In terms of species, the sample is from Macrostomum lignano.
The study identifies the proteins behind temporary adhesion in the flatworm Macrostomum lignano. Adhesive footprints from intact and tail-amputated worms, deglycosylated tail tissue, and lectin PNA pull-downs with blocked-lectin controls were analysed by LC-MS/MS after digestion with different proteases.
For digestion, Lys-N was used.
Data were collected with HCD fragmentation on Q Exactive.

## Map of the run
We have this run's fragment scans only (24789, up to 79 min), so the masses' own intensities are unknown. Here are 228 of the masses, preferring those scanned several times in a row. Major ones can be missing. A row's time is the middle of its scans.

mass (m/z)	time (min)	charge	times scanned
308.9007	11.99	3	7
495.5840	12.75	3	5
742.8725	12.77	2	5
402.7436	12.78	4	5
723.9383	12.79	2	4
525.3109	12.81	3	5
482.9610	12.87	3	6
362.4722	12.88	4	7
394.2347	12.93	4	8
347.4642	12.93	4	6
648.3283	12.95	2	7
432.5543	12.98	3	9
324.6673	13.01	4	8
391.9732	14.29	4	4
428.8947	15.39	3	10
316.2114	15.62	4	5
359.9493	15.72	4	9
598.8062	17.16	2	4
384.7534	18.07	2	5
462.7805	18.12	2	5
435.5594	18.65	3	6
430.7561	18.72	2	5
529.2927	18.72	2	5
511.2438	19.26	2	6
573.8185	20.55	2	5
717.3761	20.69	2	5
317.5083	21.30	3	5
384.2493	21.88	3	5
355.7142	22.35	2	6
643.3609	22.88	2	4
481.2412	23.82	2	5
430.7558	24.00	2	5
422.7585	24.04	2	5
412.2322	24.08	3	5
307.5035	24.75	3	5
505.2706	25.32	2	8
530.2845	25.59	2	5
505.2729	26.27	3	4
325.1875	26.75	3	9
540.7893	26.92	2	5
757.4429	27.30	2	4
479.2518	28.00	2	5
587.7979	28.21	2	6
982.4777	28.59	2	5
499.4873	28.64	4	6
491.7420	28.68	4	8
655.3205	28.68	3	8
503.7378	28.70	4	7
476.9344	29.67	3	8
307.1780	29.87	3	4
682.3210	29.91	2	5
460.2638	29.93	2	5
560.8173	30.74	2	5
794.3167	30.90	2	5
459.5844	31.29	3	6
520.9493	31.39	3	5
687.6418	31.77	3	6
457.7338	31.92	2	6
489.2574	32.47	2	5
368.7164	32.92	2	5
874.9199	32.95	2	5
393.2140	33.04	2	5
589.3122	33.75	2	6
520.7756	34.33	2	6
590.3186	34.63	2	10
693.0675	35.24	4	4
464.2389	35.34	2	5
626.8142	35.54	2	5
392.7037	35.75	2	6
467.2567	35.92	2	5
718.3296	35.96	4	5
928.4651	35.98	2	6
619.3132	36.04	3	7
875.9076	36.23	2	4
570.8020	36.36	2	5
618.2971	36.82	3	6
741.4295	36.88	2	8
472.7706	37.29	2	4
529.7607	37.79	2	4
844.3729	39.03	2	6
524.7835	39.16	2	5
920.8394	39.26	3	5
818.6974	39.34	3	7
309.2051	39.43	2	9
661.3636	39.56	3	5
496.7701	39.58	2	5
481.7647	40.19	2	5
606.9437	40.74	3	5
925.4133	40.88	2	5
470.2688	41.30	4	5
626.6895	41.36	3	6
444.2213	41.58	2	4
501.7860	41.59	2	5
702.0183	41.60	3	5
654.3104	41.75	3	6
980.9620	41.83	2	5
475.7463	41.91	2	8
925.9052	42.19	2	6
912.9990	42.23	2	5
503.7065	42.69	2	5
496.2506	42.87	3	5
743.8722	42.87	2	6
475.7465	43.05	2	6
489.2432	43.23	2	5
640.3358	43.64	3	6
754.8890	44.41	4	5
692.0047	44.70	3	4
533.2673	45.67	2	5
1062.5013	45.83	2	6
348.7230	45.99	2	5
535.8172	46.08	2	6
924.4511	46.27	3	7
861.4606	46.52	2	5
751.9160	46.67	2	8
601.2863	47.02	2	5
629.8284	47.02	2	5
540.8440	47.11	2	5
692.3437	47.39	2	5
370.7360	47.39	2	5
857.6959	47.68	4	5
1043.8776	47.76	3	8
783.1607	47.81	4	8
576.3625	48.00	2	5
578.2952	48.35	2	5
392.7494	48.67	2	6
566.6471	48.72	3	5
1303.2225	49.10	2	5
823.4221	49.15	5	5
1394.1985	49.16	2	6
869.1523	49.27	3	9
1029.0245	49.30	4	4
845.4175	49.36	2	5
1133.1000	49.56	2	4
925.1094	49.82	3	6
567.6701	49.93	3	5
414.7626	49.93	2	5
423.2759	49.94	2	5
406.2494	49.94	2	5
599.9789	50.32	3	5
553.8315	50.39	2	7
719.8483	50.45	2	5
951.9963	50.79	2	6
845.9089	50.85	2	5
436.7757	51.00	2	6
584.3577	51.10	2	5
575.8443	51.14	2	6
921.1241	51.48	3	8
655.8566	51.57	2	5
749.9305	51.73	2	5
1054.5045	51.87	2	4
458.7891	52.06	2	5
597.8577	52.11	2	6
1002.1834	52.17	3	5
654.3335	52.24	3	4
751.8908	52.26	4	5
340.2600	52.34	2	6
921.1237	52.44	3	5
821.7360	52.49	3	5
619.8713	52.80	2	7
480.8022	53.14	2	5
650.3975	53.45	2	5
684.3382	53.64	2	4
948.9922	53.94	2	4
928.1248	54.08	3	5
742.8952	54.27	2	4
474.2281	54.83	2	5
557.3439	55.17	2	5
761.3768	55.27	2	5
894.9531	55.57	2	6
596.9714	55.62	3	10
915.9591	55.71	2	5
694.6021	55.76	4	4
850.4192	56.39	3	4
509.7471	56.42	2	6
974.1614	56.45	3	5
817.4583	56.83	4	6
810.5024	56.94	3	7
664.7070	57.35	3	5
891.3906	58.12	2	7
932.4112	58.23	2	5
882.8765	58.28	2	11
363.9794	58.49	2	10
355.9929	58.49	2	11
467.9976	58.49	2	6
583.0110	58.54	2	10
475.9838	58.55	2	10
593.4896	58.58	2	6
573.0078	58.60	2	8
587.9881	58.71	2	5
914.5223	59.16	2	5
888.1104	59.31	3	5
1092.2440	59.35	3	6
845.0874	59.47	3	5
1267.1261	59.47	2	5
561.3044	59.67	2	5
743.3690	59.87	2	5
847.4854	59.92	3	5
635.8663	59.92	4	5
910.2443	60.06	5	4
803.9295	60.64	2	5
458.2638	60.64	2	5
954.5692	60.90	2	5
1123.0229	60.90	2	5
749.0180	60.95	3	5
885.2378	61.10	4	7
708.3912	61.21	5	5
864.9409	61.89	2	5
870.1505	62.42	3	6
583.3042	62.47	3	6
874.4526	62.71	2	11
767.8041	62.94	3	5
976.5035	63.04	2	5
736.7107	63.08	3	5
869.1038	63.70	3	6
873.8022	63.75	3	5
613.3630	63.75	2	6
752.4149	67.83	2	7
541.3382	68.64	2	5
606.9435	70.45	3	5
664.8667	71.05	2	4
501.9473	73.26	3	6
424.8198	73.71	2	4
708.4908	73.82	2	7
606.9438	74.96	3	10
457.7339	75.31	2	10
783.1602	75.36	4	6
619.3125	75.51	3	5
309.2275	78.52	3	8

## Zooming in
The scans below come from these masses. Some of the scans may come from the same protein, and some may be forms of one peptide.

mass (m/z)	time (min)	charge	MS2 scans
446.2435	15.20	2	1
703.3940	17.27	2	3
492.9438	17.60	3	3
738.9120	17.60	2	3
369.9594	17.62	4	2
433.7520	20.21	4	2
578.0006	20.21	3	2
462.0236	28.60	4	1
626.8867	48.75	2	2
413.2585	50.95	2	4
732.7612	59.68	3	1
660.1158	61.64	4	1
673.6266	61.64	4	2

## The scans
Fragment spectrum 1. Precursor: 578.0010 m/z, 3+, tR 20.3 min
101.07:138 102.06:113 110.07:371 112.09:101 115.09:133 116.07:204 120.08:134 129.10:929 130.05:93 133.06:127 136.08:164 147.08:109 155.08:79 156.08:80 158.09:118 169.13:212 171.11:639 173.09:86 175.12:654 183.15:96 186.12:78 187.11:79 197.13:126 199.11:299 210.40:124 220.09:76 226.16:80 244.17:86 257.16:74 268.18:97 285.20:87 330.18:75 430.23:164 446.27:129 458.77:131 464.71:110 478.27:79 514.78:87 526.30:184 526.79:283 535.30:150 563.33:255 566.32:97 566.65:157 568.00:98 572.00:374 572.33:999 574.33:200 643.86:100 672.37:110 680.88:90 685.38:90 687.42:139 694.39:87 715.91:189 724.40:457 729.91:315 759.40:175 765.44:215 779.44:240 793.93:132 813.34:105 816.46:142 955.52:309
Top candidate: KRSTISSREIQTAVR (99%)
Interpreted peaks:
175.12: y1
446.27: y4
574.33: y5
687.42: y6
816.46: y7
680.88: y12++
724.40: y13++
535.30: y14+++
285.20: b2
458.77: b8++
643.86: b11++
694.39: b12++
729.91: b13++
779.44: b14++
158.09: y1-NH3
257.16: y2-NH3
478.27: y8-NH3++
672.37: y12-NH3++
793.93: y14-NH3++
268.18: b2-NH3
514.78: b9-NH3++
685.38: b12-H2O++
572.00: precursor-H2O+++
572.33: precursor-NH3+++
155.08: int(TA-H2O)
171.11: int(AV)
173.09: int(TA)
101.07: Q immonium
102.06: E immonium
112.09: R-NH3 immonium

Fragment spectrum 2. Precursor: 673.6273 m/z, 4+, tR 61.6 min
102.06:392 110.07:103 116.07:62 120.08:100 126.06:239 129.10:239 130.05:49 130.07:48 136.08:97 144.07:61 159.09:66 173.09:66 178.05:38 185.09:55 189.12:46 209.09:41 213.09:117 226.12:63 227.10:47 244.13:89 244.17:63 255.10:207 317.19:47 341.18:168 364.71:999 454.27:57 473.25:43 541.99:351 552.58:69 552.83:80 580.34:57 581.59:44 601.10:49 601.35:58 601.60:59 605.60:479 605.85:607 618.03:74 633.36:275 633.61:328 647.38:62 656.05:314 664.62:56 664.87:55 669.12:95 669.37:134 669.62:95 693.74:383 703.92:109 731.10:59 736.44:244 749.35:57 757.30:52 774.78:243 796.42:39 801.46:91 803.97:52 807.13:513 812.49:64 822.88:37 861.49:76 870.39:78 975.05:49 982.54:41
Top candidate: (+42.01)-TEPDKLNIDSIIARLLEVRGSRPG (99%)
Interpreted peaks:
173.09: y2
473.25: y5
364.71: y7++
812.49: y15++
541.99: y15+++
580.34: y16+++
618.03: y17+++
656.05: y18+++
693.74: y19+++
736.44: y20+++
774.78: y21+++
807.13: y22+++
605.60: y22++++
144.07: b1
982.54: b17++
647.38: y12-NH3++
703.92: y13-NH3++
803.97: y15-NH3++
975.05: y18-NH3++
255.10: b2-H2O
796.42: b14-NH3++
116.07: a1
669.12: precursor-H2O++++
669.37: precursor-NH3++++
185.09: int(PD-CO)
209.09: int(EP-H2O)
213.09: int(PD)
227.10: int(EP)
244.13: int(DK)
341.18: int(PDK)
454.27: int(PDKL)
102.06: E immonium
605.85: y22++++ M+1
669.62: precursor-NH3++++ M+1

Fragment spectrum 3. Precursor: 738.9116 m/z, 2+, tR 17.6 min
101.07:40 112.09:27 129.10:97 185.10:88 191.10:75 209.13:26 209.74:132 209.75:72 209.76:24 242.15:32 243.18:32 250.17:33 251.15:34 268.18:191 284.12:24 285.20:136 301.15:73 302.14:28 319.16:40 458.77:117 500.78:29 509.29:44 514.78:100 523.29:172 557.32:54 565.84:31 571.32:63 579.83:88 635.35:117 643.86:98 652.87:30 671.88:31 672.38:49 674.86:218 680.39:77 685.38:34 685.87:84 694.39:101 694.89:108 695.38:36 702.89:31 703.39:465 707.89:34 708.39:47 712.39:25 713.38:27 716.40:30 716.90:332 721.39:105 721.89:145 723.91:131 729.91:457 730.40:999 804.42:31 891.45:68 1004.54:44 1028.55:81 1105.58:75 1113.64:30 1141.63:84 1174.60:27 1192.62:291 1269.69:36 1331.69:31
Against scan 1, this peptide measures about 255.17 Da lighter. The peaks in common include scan 1's b2, b8++, b11++ and b12++. Shifted by that mass: that scan's y4 to 191.10 (y2 here), y5 to 319.16 (y3 here).
Top candidate: KRSTISSREIQTA (99%)
Interpreted peaks:
191.10: y2
319.16: y3
804.42: y7
891.45: y8
1004.54: y9
1105.58: y10
1192.62: y11
674.86: y12++
285.20: b2
458.77: b8++
523.29: b9++
579.83: b10++
643.86: b11++
694.39: b12++
301.15: y3-H2O
302.14: y3-NH3
1174.60: y11-H2O
1331.69: y12-NH3
268.18: b2-NH3
1028.55: b9-NH3
514.78: b9-NH3++
1141.63: b10-NH3
571.32: b10-NH3++
1269.69: b11-NH3
635.35: b11-NH3++
685.38: b12-H2O++
685.87: b12-NH3++
729.91: precursor-H2O++
730.40: precursor-NH3++
242.15: int(IQ)
101.07: Q immonium
112.09: R-NH3 immonium
694.89: b12++ M+1

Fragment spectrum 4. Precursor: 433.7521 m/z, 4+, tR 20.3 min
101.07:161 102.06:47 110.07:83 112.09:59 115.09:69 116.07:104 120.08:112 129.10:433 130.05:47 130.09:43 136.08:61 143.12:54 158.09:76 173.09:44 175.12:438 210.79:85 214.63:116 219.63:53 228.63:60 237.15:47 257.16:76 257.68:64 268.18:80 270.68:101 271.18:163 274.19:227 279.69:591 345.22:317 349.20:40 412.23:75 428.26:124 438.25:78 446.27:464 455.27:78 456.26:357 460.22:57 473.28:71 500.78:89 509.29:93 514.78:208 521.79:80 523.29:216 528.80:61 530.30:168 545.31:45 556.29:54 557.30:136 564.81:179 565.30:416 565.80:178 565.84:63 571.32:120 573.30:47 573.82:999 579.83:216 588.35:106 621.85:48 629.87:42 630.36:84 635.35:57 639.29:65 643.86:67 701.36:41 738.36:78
The same neutral mass as scan 1, at another charge and at about the same time. Recurring here: that scan's b11++, y1 and y4.
Top candidate: KRSTISSREIQTAVR (99%)
Interpreted peaks:
175.12: y1
274.19: y2
345.22: y3
446.27: y4
530.30: y9++
573.82: y10++
630.36: y11++
473.28: b4
237.15: b4++
523.29: b9++
349.20: b9+++
579.83: b10++
643.86: b11++
158.09: y1-NH3
257.16: y2-NH3
428.26: y4-H2O
214.63: y4-H2O++
557.30: y5-NH3
521.79: y9-NH3++
564.81: y10-H2O++
565.30: y10-NH3++
621.85: y11-NH3++
268.18: b2-NH3
455.27: b4-H2O
456.26: b4-NH3
228.63: b4-NH3++
514.78: b9-NH3++
571.32: b10-NH3++
635.35: b11-NH3++
173.09: int(TA)
460.22: int(SSRE)
101.07: Q immonium
102.06: E immonium
112.09: R-NH3 immonium

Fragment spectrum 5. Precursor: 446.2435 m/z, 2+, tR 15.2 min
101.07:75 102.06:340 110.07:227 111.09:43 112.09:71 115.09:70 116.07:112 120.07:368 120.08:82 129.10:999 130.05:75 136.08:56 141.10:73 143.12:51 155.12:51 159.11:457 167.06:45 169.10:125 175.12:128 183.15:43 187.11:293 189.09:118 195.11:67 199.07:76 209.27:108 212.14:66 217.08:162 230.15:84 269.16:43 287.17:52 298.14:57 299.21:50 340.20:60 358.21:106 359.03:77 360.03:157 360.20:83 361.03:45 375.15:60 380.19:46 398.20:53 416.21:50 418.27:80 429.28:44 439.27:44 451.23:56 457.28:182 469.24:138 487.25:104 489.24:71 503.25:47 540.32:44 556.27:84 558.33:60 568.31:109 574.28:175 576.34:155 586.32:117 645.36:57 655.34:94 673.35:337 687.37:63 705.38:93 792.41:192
Top candidate: VSEGTKAVT (99%)
Interpreted peaks:
120.07: y1
418.27: y4
576.34: y6
705.38: y7
792.41: y8
187.11: b2
673.35: b7
102.06: y1-H2O
558.33: y6-H2O
687.37: y7-H2O
169.10: b2-H2O
298.14: b3-H2O
655.34: b7-H2O
159.11: a2
645.36: a7
269.16: int(GTK-H2O)
287.17: int(GTK)
299.21: int(KAV)
358.21: int(GTKA)
375.15: int(SEGT)
416.21: int(EGTK)

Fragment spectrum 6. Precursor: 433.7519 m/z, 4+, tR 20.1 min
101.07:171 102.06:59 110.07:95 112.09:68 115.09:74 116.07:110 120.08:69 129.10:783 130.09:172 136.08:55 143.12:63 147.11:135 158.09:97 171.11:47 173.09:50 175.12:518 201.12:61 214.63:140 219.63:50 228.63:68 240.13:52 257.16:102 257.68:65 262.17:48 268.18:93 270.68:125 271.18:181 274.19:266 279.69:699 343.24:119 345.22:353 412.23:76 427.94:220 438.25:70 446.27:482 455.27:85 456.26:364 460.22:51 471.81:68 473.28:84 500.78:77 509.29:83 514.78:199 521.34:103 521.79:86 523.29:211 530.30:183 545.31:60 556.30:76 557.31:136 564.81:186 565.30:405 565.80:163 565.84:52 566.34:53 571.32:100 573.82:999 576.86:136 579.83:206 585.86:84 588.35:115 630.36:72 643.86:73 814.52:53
Same precursor as scan 4 and at about the same time. Shared peaks include that scan's b11++, y1, y2, y3, y4, y9++, y10++ and y11++.
Top candidate: KRSTISSREIQTAVR (99%)
Interpreted peaks:
175.12: y1
274.19: y2
345.22: y3
446.27: y4
530.30: y9++
573.82: y10++
630.36: y11++
473.28: b4
523.29: b9++
579.83: b10++
643.86: b11++
158.09: y1-NH3
257.16: y2-NH3
214.63: y4-H2O++
557.31: y5-NH3
521.79: y9-NH3++
564.81: y10-H2O++
565.30: y10-NH3++
268.18: b2-NH3
455.27: b4-H2O
456.26: b4-NH3
228.63: b4-NH3++
514.78: b9-NH3++
571.32: b10-NH3++
143.12: int(AV-CO)
171.11: int(AV)
173.09: int(TA)
201.12: int(IS)
460.22: int(SSRE)
101.07: Q immonium
102.06: E immonium
112.09: R-NH3 immonium

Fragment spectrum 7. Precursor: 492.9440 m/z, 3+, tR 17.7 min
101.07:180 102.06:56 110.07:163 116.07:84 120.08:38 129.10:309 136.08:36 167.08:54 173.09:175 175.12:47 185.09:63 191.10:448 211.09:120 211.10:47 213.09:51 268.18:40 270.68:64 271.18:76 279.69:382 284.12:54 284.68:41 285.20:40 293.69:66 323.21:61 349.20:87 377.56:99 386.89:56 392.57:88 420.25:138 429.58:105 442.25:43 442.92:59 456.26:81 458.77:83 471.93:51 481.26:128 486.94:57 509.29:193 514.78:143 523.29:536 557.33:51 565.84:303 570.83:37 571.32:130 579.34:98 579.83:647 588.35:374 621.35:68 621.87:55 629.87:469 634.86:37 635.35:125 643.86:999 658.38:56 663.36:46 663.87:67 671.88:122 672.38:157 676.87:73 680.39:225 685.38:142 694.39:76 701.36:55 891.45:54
The same neutral mass as scan 3, at another charge and at about the same time. Recurring here: that scan's b2, b8++, b9++, b10++, b11++, b12++, y2 and y8.
Top candidate: KRSTISSREIQTA (99%)
Interpreted peaks:
191.10: y2
891.45: y8
285.20: b2
293.69: b5++
458.77: b8++
523.29: b9++
579.83: b10++
643.86: b11++
694.39: b12++
173.09: y2-H2O
268.18: b2-NH3
456.26: b4-NH3
284.68: b5-H2O++
514.78: b9-NH3++
570.83: b10-H2O++
571.32: b10-NH3++
634.86: b11-H2O++
635.35: b11-NH3++
685.38: b12-H2O++
486.94: precursor-H2O+++
101.07: Q immonium
102.06: E immonium

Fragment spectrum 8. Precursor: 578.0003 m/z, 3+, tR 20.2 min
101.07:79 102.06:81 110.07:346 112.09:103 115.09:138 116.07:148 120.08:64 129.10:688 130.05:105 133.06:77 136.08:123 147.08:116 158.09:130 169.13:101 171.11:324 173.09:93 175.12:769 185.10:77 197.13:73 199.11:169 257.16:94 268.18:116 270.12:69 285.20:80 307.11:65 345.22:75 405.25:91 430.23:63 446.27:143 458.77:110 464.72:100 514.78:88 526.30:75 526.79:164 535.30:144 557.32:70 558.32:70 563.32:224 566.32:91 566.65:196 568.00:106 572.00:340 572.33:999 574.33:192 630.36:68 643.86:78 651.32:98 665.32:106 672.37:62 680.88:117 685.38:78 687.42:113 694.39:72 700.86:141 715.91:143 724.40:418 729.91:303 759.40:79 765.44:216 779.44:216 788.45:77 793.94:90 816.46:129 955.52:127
Same neutral mass as scan 4, at another charge and at about the same time. Recurring here: scan 4's b11++, y1, y3, y4 and y11++.
Top candidate: KRSTISSREIQTAVR (99%)
Interpreted peaks:
175.12: y1
345.22: y3
446.27: y4
574.33: y5
687.42: y6
816.46: y7
630.36: y11++
680.88: y12++
724.40: y13++
535.30: y14+++
285.20: b2
458.77: b8++
643.86: b11++
694.39: b12++
729.91: b13++
779.44: b14++
158.09: y1-NH3
257.16: y2-NH3
955.52: y8-NH3
672.37: y12-NH3++
793.94: y14-NH3++
268.18: b2-NH3
514.78: b9-NH3++
685.38: b12-H2O++
572.00: precursor-H2O+++
572.33: precursor-NH3+++
171.11: int(AV)
173.09: int(TA)
101.07: Q immonium
102.06: E immonium
112.09: R-NH3 immonium

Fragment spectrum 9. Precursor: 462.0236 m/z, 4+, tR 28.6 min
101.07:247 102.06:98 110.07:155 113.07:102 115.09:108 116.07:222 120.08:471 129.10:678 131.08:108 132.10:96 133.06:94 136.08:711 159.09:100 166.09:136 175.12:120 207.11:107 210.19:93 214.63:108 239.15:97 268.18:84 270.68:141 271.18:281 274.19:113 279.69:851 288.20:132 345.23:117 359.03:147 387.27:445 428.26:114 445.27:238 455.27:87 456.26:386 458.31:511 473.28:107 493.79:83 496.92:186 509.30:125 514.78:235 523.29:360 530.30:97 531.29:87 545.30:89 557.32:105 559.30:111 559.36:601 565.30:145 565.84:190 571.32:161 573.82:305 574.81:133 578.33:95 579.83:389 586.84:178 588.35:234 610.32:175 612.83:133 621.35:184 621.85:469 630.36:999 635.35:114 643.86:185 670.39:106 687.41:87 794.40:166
Relative to scan 1, the neutral mass is about 113.08 Da heavier. Recurring here: that scan's b11++. Shifted by that mass: scan 1's y1 to 288.20 (y2 here), y4 to 559.36 (y5 here), y5 to 687.41 (y6 here).
Top candidate: KRSTISSREIQTAVRL (99%)
Interpreted peaks:
132.10: y1
288.20: y2
387.27: y3
458.31: y4
559.36: y5
687.41: y6
586.84: y10++
630.36: y11++
473.28: b4
523.29: b9++
579.83: b10++
643.86: b11++
271.18: y2-NH3
670.39: y6-NH3
578.33: y10-NH3++
621.35: y11-H2O++
621.85: y11-NH3++
268.18: b2-NH3
455.27: b4-H2O
456.26: b4-NH3
514.78: b9-NH3++
571.32: b10-NH3++
635.35: b11-NH3++
428.26: int(TAVR)
101.07: Q immonium
102.06: E immonium

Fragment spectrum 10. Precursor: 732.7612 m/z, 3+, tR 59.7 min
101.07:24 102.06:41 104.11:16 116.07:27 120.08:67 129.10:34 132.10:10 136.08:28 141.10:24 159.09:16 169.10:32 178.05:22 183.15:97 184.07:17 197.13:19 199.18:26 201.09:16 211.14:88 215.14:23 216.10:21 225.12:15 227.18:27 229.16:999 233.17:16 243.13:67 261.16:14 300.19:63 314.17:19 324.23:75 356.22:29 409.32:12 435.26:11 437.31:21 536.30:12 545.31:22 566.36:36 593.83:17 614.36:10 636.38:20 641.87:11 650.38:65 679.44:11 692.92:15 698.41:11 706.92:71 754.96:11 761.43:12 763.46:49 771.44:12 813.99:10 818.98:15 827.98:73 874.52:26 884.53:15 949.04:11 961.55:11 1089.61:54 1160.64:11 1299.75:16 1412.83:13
Top candidate: KSREIFLSQPILLELEAPL (99%)
Interpreted peaks:
132.10: y1
229.16: y2
300.19: y3
614.36: b5
761.43: b6
874.52: b7
961.55: b8
1089.61: b9
545.31: b9++
593.83: b10++
1299.75: b11
650.38: b11++
1412.83: b12
706.92: b12++
763.46: b13++
827.98: b14++
884.53: b15++
949.04: b16++
211.14: y2-H2O
536.30: b9-H2O++
641.87: b11-NH3++
818.98: b14-H2O++
141.10: int(AP-CO)
169.10: int(AP)
199.18: int(IL-CO)
201.09: int(EA)
215.14: int(EI-CO)
216.10: int(SQ)
225.12: int(EI-H2O)
227.18: int(IL)
233.17: int(IF-CO)
243.13: int(EI)
261.16: int(IF)
314.17: int(LEA)
324.23: int(PIL)
356.22: int(LLE)
437.31: int(PILL)
566.36: int(PILLE)
679.44: int(PILLEL)
101.07: Q immonium
102.06: E immonium
120.08: F immonium

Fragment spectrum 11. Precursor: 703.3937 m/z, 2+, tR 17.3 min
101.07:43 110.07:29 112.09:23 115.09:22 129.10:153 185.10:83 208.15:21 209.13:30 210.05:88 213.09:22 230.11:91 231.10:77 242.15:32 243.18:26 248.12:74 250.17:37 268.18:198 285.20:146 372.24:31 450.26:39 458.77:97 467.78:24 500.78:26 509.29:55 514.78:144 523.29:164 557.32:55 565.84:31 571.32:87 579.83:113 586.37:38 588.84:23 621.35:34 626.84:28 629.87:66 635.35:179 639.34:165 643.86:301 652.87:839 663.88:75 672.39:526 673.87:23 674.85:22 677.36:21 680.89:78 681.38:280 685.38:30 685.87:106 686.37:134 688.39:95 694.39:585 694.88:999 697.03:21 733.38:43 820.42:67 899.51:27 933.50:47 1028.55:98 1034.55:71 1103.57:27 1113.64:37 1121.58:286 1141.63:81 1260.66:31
Relative to scan 3, the neutral mass is about 71.04 Da lighter. Recurring here: that scan's b2, b8++, b9++, b10++ and b11++. Moved by the same mass: that scan's y3 to 248.12 (y2 here), y7 to 733.38 (y6 here), y8 to 820.42 (y7 here), y9 to 933.50 (y8 here), y10 to 1034.55 (y9 here).
Top candidate: KRSTISSREIQT (99%)
Interpreted peaks:
248.12: y2
733.38: y6
820.42: y7
933.50: y8
1034.55: y9
1121.58: y10
639.34: y11++
285.20: b2
372.24: b3
586.37: b5
458.77: b8++
523.29: b9++
579.83: b10++
643.86: b11++
230.11: y2-H2O
231.10: y2-NH3
1103.57: y10-H2O
1260.66: y11-NH3
268.18: b2-NH3
899.51: b8-NH3
450.26: b8-NH3++
1028.55: b9-NH3
514.78: b9-NH3++
1141.63: b10-NH3
571.32: b10-NH3++
635.35: b11-NH3++
694.39: precursor-H2O++
694.88: precursor-NH3++
242.15: int(IQ)
101.07: Q immonium
112.09: R-NH3 immonium

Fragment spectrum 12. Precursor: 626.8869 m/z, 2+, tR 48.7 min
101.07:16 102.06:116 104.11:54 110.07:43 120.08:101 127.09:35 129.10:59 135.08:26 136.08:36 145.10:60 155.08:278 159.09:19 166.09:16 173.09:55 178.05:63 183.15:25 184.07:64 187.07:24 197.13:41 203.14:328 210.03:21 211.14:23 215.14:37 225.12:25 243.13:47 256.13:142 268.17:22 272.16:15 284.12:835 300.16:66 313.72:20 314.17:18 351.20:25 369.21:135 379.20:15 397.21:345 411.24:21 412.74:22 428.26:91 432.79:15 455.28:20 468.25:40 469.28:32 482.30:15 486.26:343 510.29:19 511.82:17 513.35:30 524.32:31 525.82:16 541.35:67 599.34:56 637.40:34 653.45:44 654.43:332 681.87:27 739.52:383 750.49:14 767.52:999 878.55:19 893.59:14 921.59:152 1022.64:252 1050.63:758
Top candidate: TAVRLLLPGELA (99%)
Interpreted peaks:
203.14: y2
486.26: y5
599.34: y6
173.09: b2
272.16: b3
428.26: b4
541.35: b5
654.43: b6
767.52: b7
432.79: b8++
921.59: b9
1050.63: b10
525.82: b10++
314.17: y3-H2O
468.25: y5-H2O
482.30: y9-H2O++
155.08: b2-H2O
411.24: b4-NH3
524.32: b5-NH3
637.40: b6-NH3
750.49: b7-NH3
145.10: a2
513.35: a5
739.52: a7
893.59: a9
1022.64: a10
183.15: int(LP-CO)
187.07: int(GE)
211.14: int(LP)
215.14: int(EL-CO)
225.12: int(EL-H2O)
243.13: int(EL)
268.17: int(LPG)
284.12: int(PGE)
300.16: int(GEL)
397.21: int(LPGE)
102.06: E immonium

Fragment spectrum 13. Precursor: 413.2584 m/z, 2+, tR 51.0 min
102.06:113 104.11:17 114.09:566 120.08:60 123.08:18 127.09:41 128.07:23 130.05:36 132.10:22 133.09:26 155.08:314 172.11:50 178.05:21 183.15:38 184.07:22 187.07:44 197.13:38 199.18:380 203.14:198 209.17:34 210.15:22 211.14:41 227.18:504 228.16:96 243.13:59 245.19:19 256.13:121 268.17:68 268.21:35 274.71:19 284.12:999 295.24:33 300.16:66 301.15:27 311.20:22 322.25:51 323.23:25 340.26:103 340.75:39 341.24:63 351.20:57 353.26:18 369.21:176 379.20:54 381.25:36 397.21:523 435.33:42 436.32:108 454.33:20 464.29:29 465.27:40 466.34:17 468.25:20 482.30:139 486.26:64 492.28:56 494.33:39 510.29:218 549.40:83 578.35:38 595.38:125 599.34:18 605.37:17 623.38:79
Relative to scan 12, this peptide measures about 427.26 Da lighter. The peaks in common include scan 12's y2, y5 and y6. Moved by the same mass: that scan's b6 to 227.18 (b2 here), b7 to 340.26 (b3 here), b9 to 494.33 (b5 here), b10 to 623.38 (b6 here).
Top candidate: LLLPGELA (98%)
Interpreted peaks:
203.14: y2
486.26: y5
599.34: y6
227.18: b2
340.26: b3
494.33: b5
623.38: b6
468.25: y5-H2O
209.17: b2-H2O
322.25: b3-H2O
605.37: b6-H2O
199.18: a2
466.34: a5
595.38: a6
268.17: int(LPG)
284.12: int(PGE)
300.16: int(GEL)
381.25: int(LLPG)
397.21: int(LPGE)
102.06: E immonium

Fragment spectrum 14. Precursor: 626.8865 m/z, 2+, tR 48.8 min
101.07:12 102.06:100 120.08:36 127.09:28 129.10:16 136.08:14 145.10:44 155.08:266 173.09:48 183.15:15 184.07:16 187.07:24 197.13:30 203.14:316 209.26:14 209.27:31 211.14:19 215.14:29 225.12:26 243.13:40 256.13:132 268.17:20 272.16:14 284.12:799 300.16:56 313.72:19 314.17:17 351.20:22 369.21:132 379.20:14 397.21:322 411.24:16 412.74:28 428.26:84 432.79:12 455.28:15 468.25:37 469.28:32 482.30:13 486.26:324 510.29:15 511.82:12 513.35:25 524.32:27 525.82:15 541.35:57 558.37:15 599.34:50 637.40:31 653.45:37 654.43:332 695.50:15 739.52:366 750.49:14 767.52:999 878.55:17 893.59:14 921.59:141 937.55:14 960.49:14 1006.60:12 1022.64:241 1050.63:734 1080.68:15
The same precursor as scan 12 and at about the same time. Recurring here: that scan's b7, b8++, b9, b10, b10++, y2, y5 and y6.
Top candidate: TAVRLLLPGELA (99%)
Interpreted peaks:
203.14: y2
486.26: y5
599.34: y6
1080.68: y10
173.09: b2
272.16: b3
428.26: b4
541.35: b5
654.43: b6
767.52: b7
432.79: b8++
921.59: b9
1050.63: b10
525.82: b10++
314.17: y3-H2O
468.25: y5-H2O
482.30: y9-H2O++
155.08: b2-H2O
411.24: b4-NH3
524.32: b5-NH3
637.40: b6-NH3
750.49: b7-NH3
145.10: a2
513.35: a5
739.52: a7
893.59: a9
1022.64: a10
183.15: int(LP-CO)
187.07: int(GE)
211.14: int(LP)
215.14: int(EL-CO)
225.12: int(EL-H2O)
243.13: int(EL)
268.17: int(LPG)
284.12: int(PGE)
300.16: int(GEL)
397.21: int(LPGE)
102.06: E immonium

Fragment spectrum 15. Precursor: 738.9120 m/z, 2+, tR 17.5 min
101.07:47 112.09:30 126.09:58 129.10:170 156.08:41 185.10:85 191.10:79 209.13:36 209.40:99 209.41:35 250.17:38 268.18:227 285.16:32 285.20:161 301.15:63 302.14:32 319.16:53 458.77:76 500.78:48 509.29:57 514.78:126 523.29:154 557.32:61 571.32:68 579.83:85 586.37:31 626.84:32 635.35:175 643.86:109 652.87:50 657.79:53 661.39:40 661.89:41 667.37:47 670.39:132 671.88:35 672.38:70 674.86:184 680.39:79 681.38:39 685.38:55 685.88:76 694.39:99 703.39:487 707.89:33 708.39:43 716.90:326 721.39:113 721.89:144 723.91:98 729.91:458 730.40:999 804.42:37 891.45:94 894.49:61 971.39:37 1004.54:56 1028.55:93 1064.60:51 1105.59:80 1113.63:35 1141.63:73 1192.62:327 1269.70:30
The same neutral mass as scan 7, in a different charge state and at about the same time. Recurring here: that scan's b2, b8++, b9++, b10++, b11++, b12++, y2 and y8.
Top candidate: KRSTISSREIQTA (99%)
Interpreted peaks:
191.10: y2
319.16: y3
804.42: y7
891.45: y8
1004.54: y9
1105.59: y10
1192.62: y11
674.86: y12++
285.20: b2
586.37: b5
458.77: b8++
523.29: b9++
579.83: b10++
643.86: b11++
694.39: b12++
301.15: y3-H2O
302.14: y3-NH3
268.18: b2-NH3
1028.55: b9-NH3
514.78: b9-NH3++
1141.63: b10-NH3
571.32: b10-NH3++
1269.70: b11-NH3
635.35: b11-NH3++
685.38: b12-H2O++
685.88: b12-NH3++
729.91: precursor-H2O++
730.40: precursor-NH3++
101.07: Q immonium
112.09: R-NH3 immonium

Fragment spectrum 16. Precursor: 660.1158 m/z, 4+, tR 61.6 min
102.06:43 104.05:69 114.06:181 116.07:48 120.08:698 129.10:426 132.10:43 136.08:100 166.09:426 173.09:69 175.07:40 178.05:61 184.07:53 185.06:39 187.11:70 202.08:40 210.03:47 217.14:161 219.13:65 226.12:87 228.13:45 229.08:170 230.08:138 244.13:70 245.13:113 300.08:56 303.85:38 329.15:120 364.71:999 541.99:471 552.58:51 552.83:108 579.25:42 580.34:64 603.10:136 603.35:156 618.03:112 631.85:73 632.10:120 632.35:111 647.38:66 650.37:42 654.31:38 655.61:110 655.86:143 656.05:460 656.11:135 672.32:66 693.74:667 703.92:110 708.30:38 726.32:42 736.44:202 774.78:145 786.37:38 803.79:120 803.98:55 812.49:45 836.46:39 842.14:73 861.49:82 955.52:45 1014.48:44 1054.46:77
Top candidate: (+42.01)-ADSDKLNIDSIIARLLEVRGSRPG (90%)
Interpreted peaks:
173.09: y2
364.71: y7++
812.49: y15++
541.99: y15+++
580.34: y16+++
618.03: y17+++
656.05: y18+++
693.74: y19+++
736.44: y20+++
774.78: y21+++
803.79: y22+++
603.10: y22++++
842.14: y23+++
631.85: y23++++
114.06: b1
229.08: b2
672.32: b6
786.37: b7
1014.48: b9
955.52: b17++
647.38: y12-NH3++
703.92: y13-NH3++
803.98: y15-NH3++
861.49: y16-NH3++
654.31: b6-H2O
655.61: precursor-H2O++++
655.86: precursor-NH3++++
228.13: int(LN)
244.13: int(DK)
102.06: E immonium
603.35: y22++++ M+1
632.10: y23++++ M+1
632.35: y23++++ M+2
656.11: precursor-NH3++++ M+1

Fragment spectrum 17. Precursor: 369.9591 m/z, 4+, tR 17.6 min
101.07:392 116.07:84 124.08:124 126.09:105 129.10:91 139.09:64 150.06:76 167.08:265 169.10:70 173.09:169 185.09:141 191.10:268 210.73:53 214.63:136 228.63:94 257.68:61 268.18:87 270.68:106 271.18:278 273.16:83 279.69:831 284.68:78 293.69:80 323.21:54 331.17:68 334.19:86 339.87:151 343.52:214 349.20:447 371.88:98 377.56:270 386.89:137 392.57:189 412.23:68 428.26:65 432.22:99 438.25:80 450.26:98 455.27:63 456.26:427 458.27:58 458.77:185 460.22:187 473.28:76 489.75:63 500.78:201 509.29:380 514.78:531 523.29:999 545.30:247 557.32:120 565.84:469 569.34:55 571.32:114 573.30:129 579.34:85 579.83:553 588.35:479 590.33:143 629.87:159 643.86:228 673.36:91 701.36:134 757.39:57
Same neutral mass as scan 3, at another charge and at about the same time. Recurring here: that scan's b8++, b9++, b10++, b11++ and y2.
Top candidate: KRSTISSREIQTA (99%)
Interpreted peaks:
191.10: y2
473.28: b4
293.69: b5++
458.77: b8++
523.29: b9++
349.20: b9+++
579.83: b10++
386.89: b10+++
643.86: b11++
173.09: y2-H2O
268.18: b2-NH3
455.27: b4-H2O
456.26: b4-NH3
228.63: b4-NH3++
569.34: b5-NH3
284.68: b5-H2O++
450.26: b8-NH3++
514.78: b9-NH3++
571.32: b10-NH3++
331.17: int(SSR)
458.27: int(RSTI)
460.22: int(SSRE)
101.07: Q immonium

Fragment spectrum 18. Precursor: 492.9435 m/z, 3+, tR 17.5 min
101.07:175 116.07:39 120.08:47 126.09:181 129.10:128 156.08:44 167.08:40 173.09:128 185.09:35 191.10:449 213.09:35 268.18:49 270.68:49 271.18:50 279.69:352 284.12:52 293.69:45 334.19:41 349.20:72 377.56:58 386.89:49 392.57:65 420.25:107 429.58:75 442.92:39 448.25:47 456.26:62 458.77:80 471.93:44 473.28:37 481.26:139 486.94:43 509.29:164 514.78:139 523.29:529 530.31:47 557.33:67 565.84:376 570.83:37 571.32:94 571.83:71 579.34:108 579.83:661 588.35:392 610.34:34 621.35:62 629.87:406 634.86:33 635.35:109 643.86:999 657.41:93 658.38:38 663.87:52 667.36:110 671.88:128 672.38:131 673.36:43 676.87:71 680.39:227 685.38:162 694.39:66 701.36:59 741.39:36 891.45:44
Same neutral mass as scan 3, in a different charge state and at about the same time. Recurring here: scan 3's b8++, b9++, b10++, b11++, b12++, y2 and y8.
Top candidate: KRSTISSREIQTA (99%)
Interpreted peaks:
191.10: y2
891.45: y8
473.28: b4
293.69: b5++
458.77: b8++
523.29: b9++
579.83: b10++
643.86: b11++
694.39: b12++
173.09: y2-H2O
268.18: b2-NH3
456.26: b4-NH3
514.78: b9-NH3++
570.83: b10-H2O++
571.32: b10-NH3++
634.86: b11-H2O++
635.35: b11-NH3++
685.38: b12-H2O++
486.94: precursor-H2O+++
101.07: Q immonium

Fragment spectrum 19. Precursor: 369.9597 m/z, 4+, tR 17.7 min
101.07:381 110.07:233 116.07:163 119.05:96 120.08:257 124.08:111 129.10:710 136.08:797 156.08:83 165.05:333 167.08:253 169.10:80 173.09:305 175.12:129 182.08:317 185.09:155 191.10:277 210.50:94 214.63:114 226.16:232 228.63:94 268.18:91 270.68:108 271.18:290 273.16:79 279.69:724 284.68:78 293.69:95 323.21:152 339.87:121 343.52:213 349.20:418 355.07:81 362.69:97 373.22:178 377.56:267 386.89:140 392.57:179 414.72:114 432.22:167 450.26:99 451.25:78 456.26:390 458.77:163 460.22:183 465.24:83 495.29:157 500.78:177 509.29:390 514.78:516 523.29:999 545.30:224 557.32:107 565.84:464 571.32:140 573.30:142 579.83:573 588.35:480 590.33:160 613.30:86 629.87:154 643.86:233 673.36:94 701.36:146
The same neutral mass as scan 15, at another charge and at about the same time. Recurring here: that scan's b8++, b9++, b10++, b11++ and y2.
Top candidate: KRSTISSREIQTA (90%)
Interpreted peaks:
191.10: y2
293.69: b5++
458.77: b8++
523.29: b9++
349.20: b9+++
579.83: b10++
386.89: b10+++
643.86: b11++
173.09: y2-H2O
268.18: b2-NH3
456.26: b4-NH3
228.63: b4-NH3++
284.68: b5-H2O++
450.26: b8-NH3++
514.78: b9-NH3++
571.32: b10-NH3++
460.22: int(SSRE)
101.07: Q immonium

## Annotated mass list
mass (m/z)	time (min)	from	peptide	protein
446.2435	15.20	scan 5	VSEGTKAVT	Histone H2B (A0A1I8IDS8)
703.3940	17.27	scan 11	KRSTISSREIQT	Histone H2B (A0A1I8IDS8)
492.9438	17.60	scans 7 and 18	KRSTISSREIQTA	Histone H2B (A0A1I8IDS8)
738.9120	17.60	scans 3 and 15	KRSTISSREIQTA	Histone H2B (A0A1I8IDS8)
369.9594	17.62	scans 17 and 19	KRSTISSREIQTA	Histone H2B (A0A1I8IDS8)
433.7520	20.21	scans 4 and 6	KRSTISSREIQTAVR	Histone H2B (A0A1I8IDS8)
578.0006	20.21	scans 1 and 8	KRSTISSREIQTAVR	Histone H2B (A0A1I8IDS8)
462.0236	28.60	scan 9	KRSTISSREIQTAVRL	Histone H2B (A0A1I8IDS8)
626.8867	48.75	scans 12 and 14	TAVRLLLPGELA	Histone H2B (A0A1I8IDS8)
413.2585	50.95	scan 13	LLLPGELA	Histone H2B (A0A1I8IDS8)
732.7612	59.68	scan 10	KSREIFLSQPILLELEAPL	Serine/threonine-protein phosphatase (A0A267GJD8)
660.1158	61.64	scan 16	(+42.01)-ADSDKLNIDSIIARLLEVRGSRPG	a variant or close relative of Serine/threonine-protein phosphatase (A0A267GJD8)
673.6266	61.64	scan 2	(+42.01)-TEPDKLNIDSIIARLLEVRGSRPG	Serine/threonine-protein phosphatase (A0A267GJD8)

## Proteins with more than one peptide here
- Scans 1, 3, 4, 5, 6, 7, 8, 9, 11, 12, 13, 14, 15, 17, 18 and 19: 7 peptides of Histone H2B (A0A1I8IDS8). These scans cover residues 300-322 and 326-334 of its 565 residues.
- Scans 2, 10 and 16: 3 peptides of Serine/threonine-protein phosphatase (BOX15_Mlig030761g1, A0A267GJD8) or of its close relatives.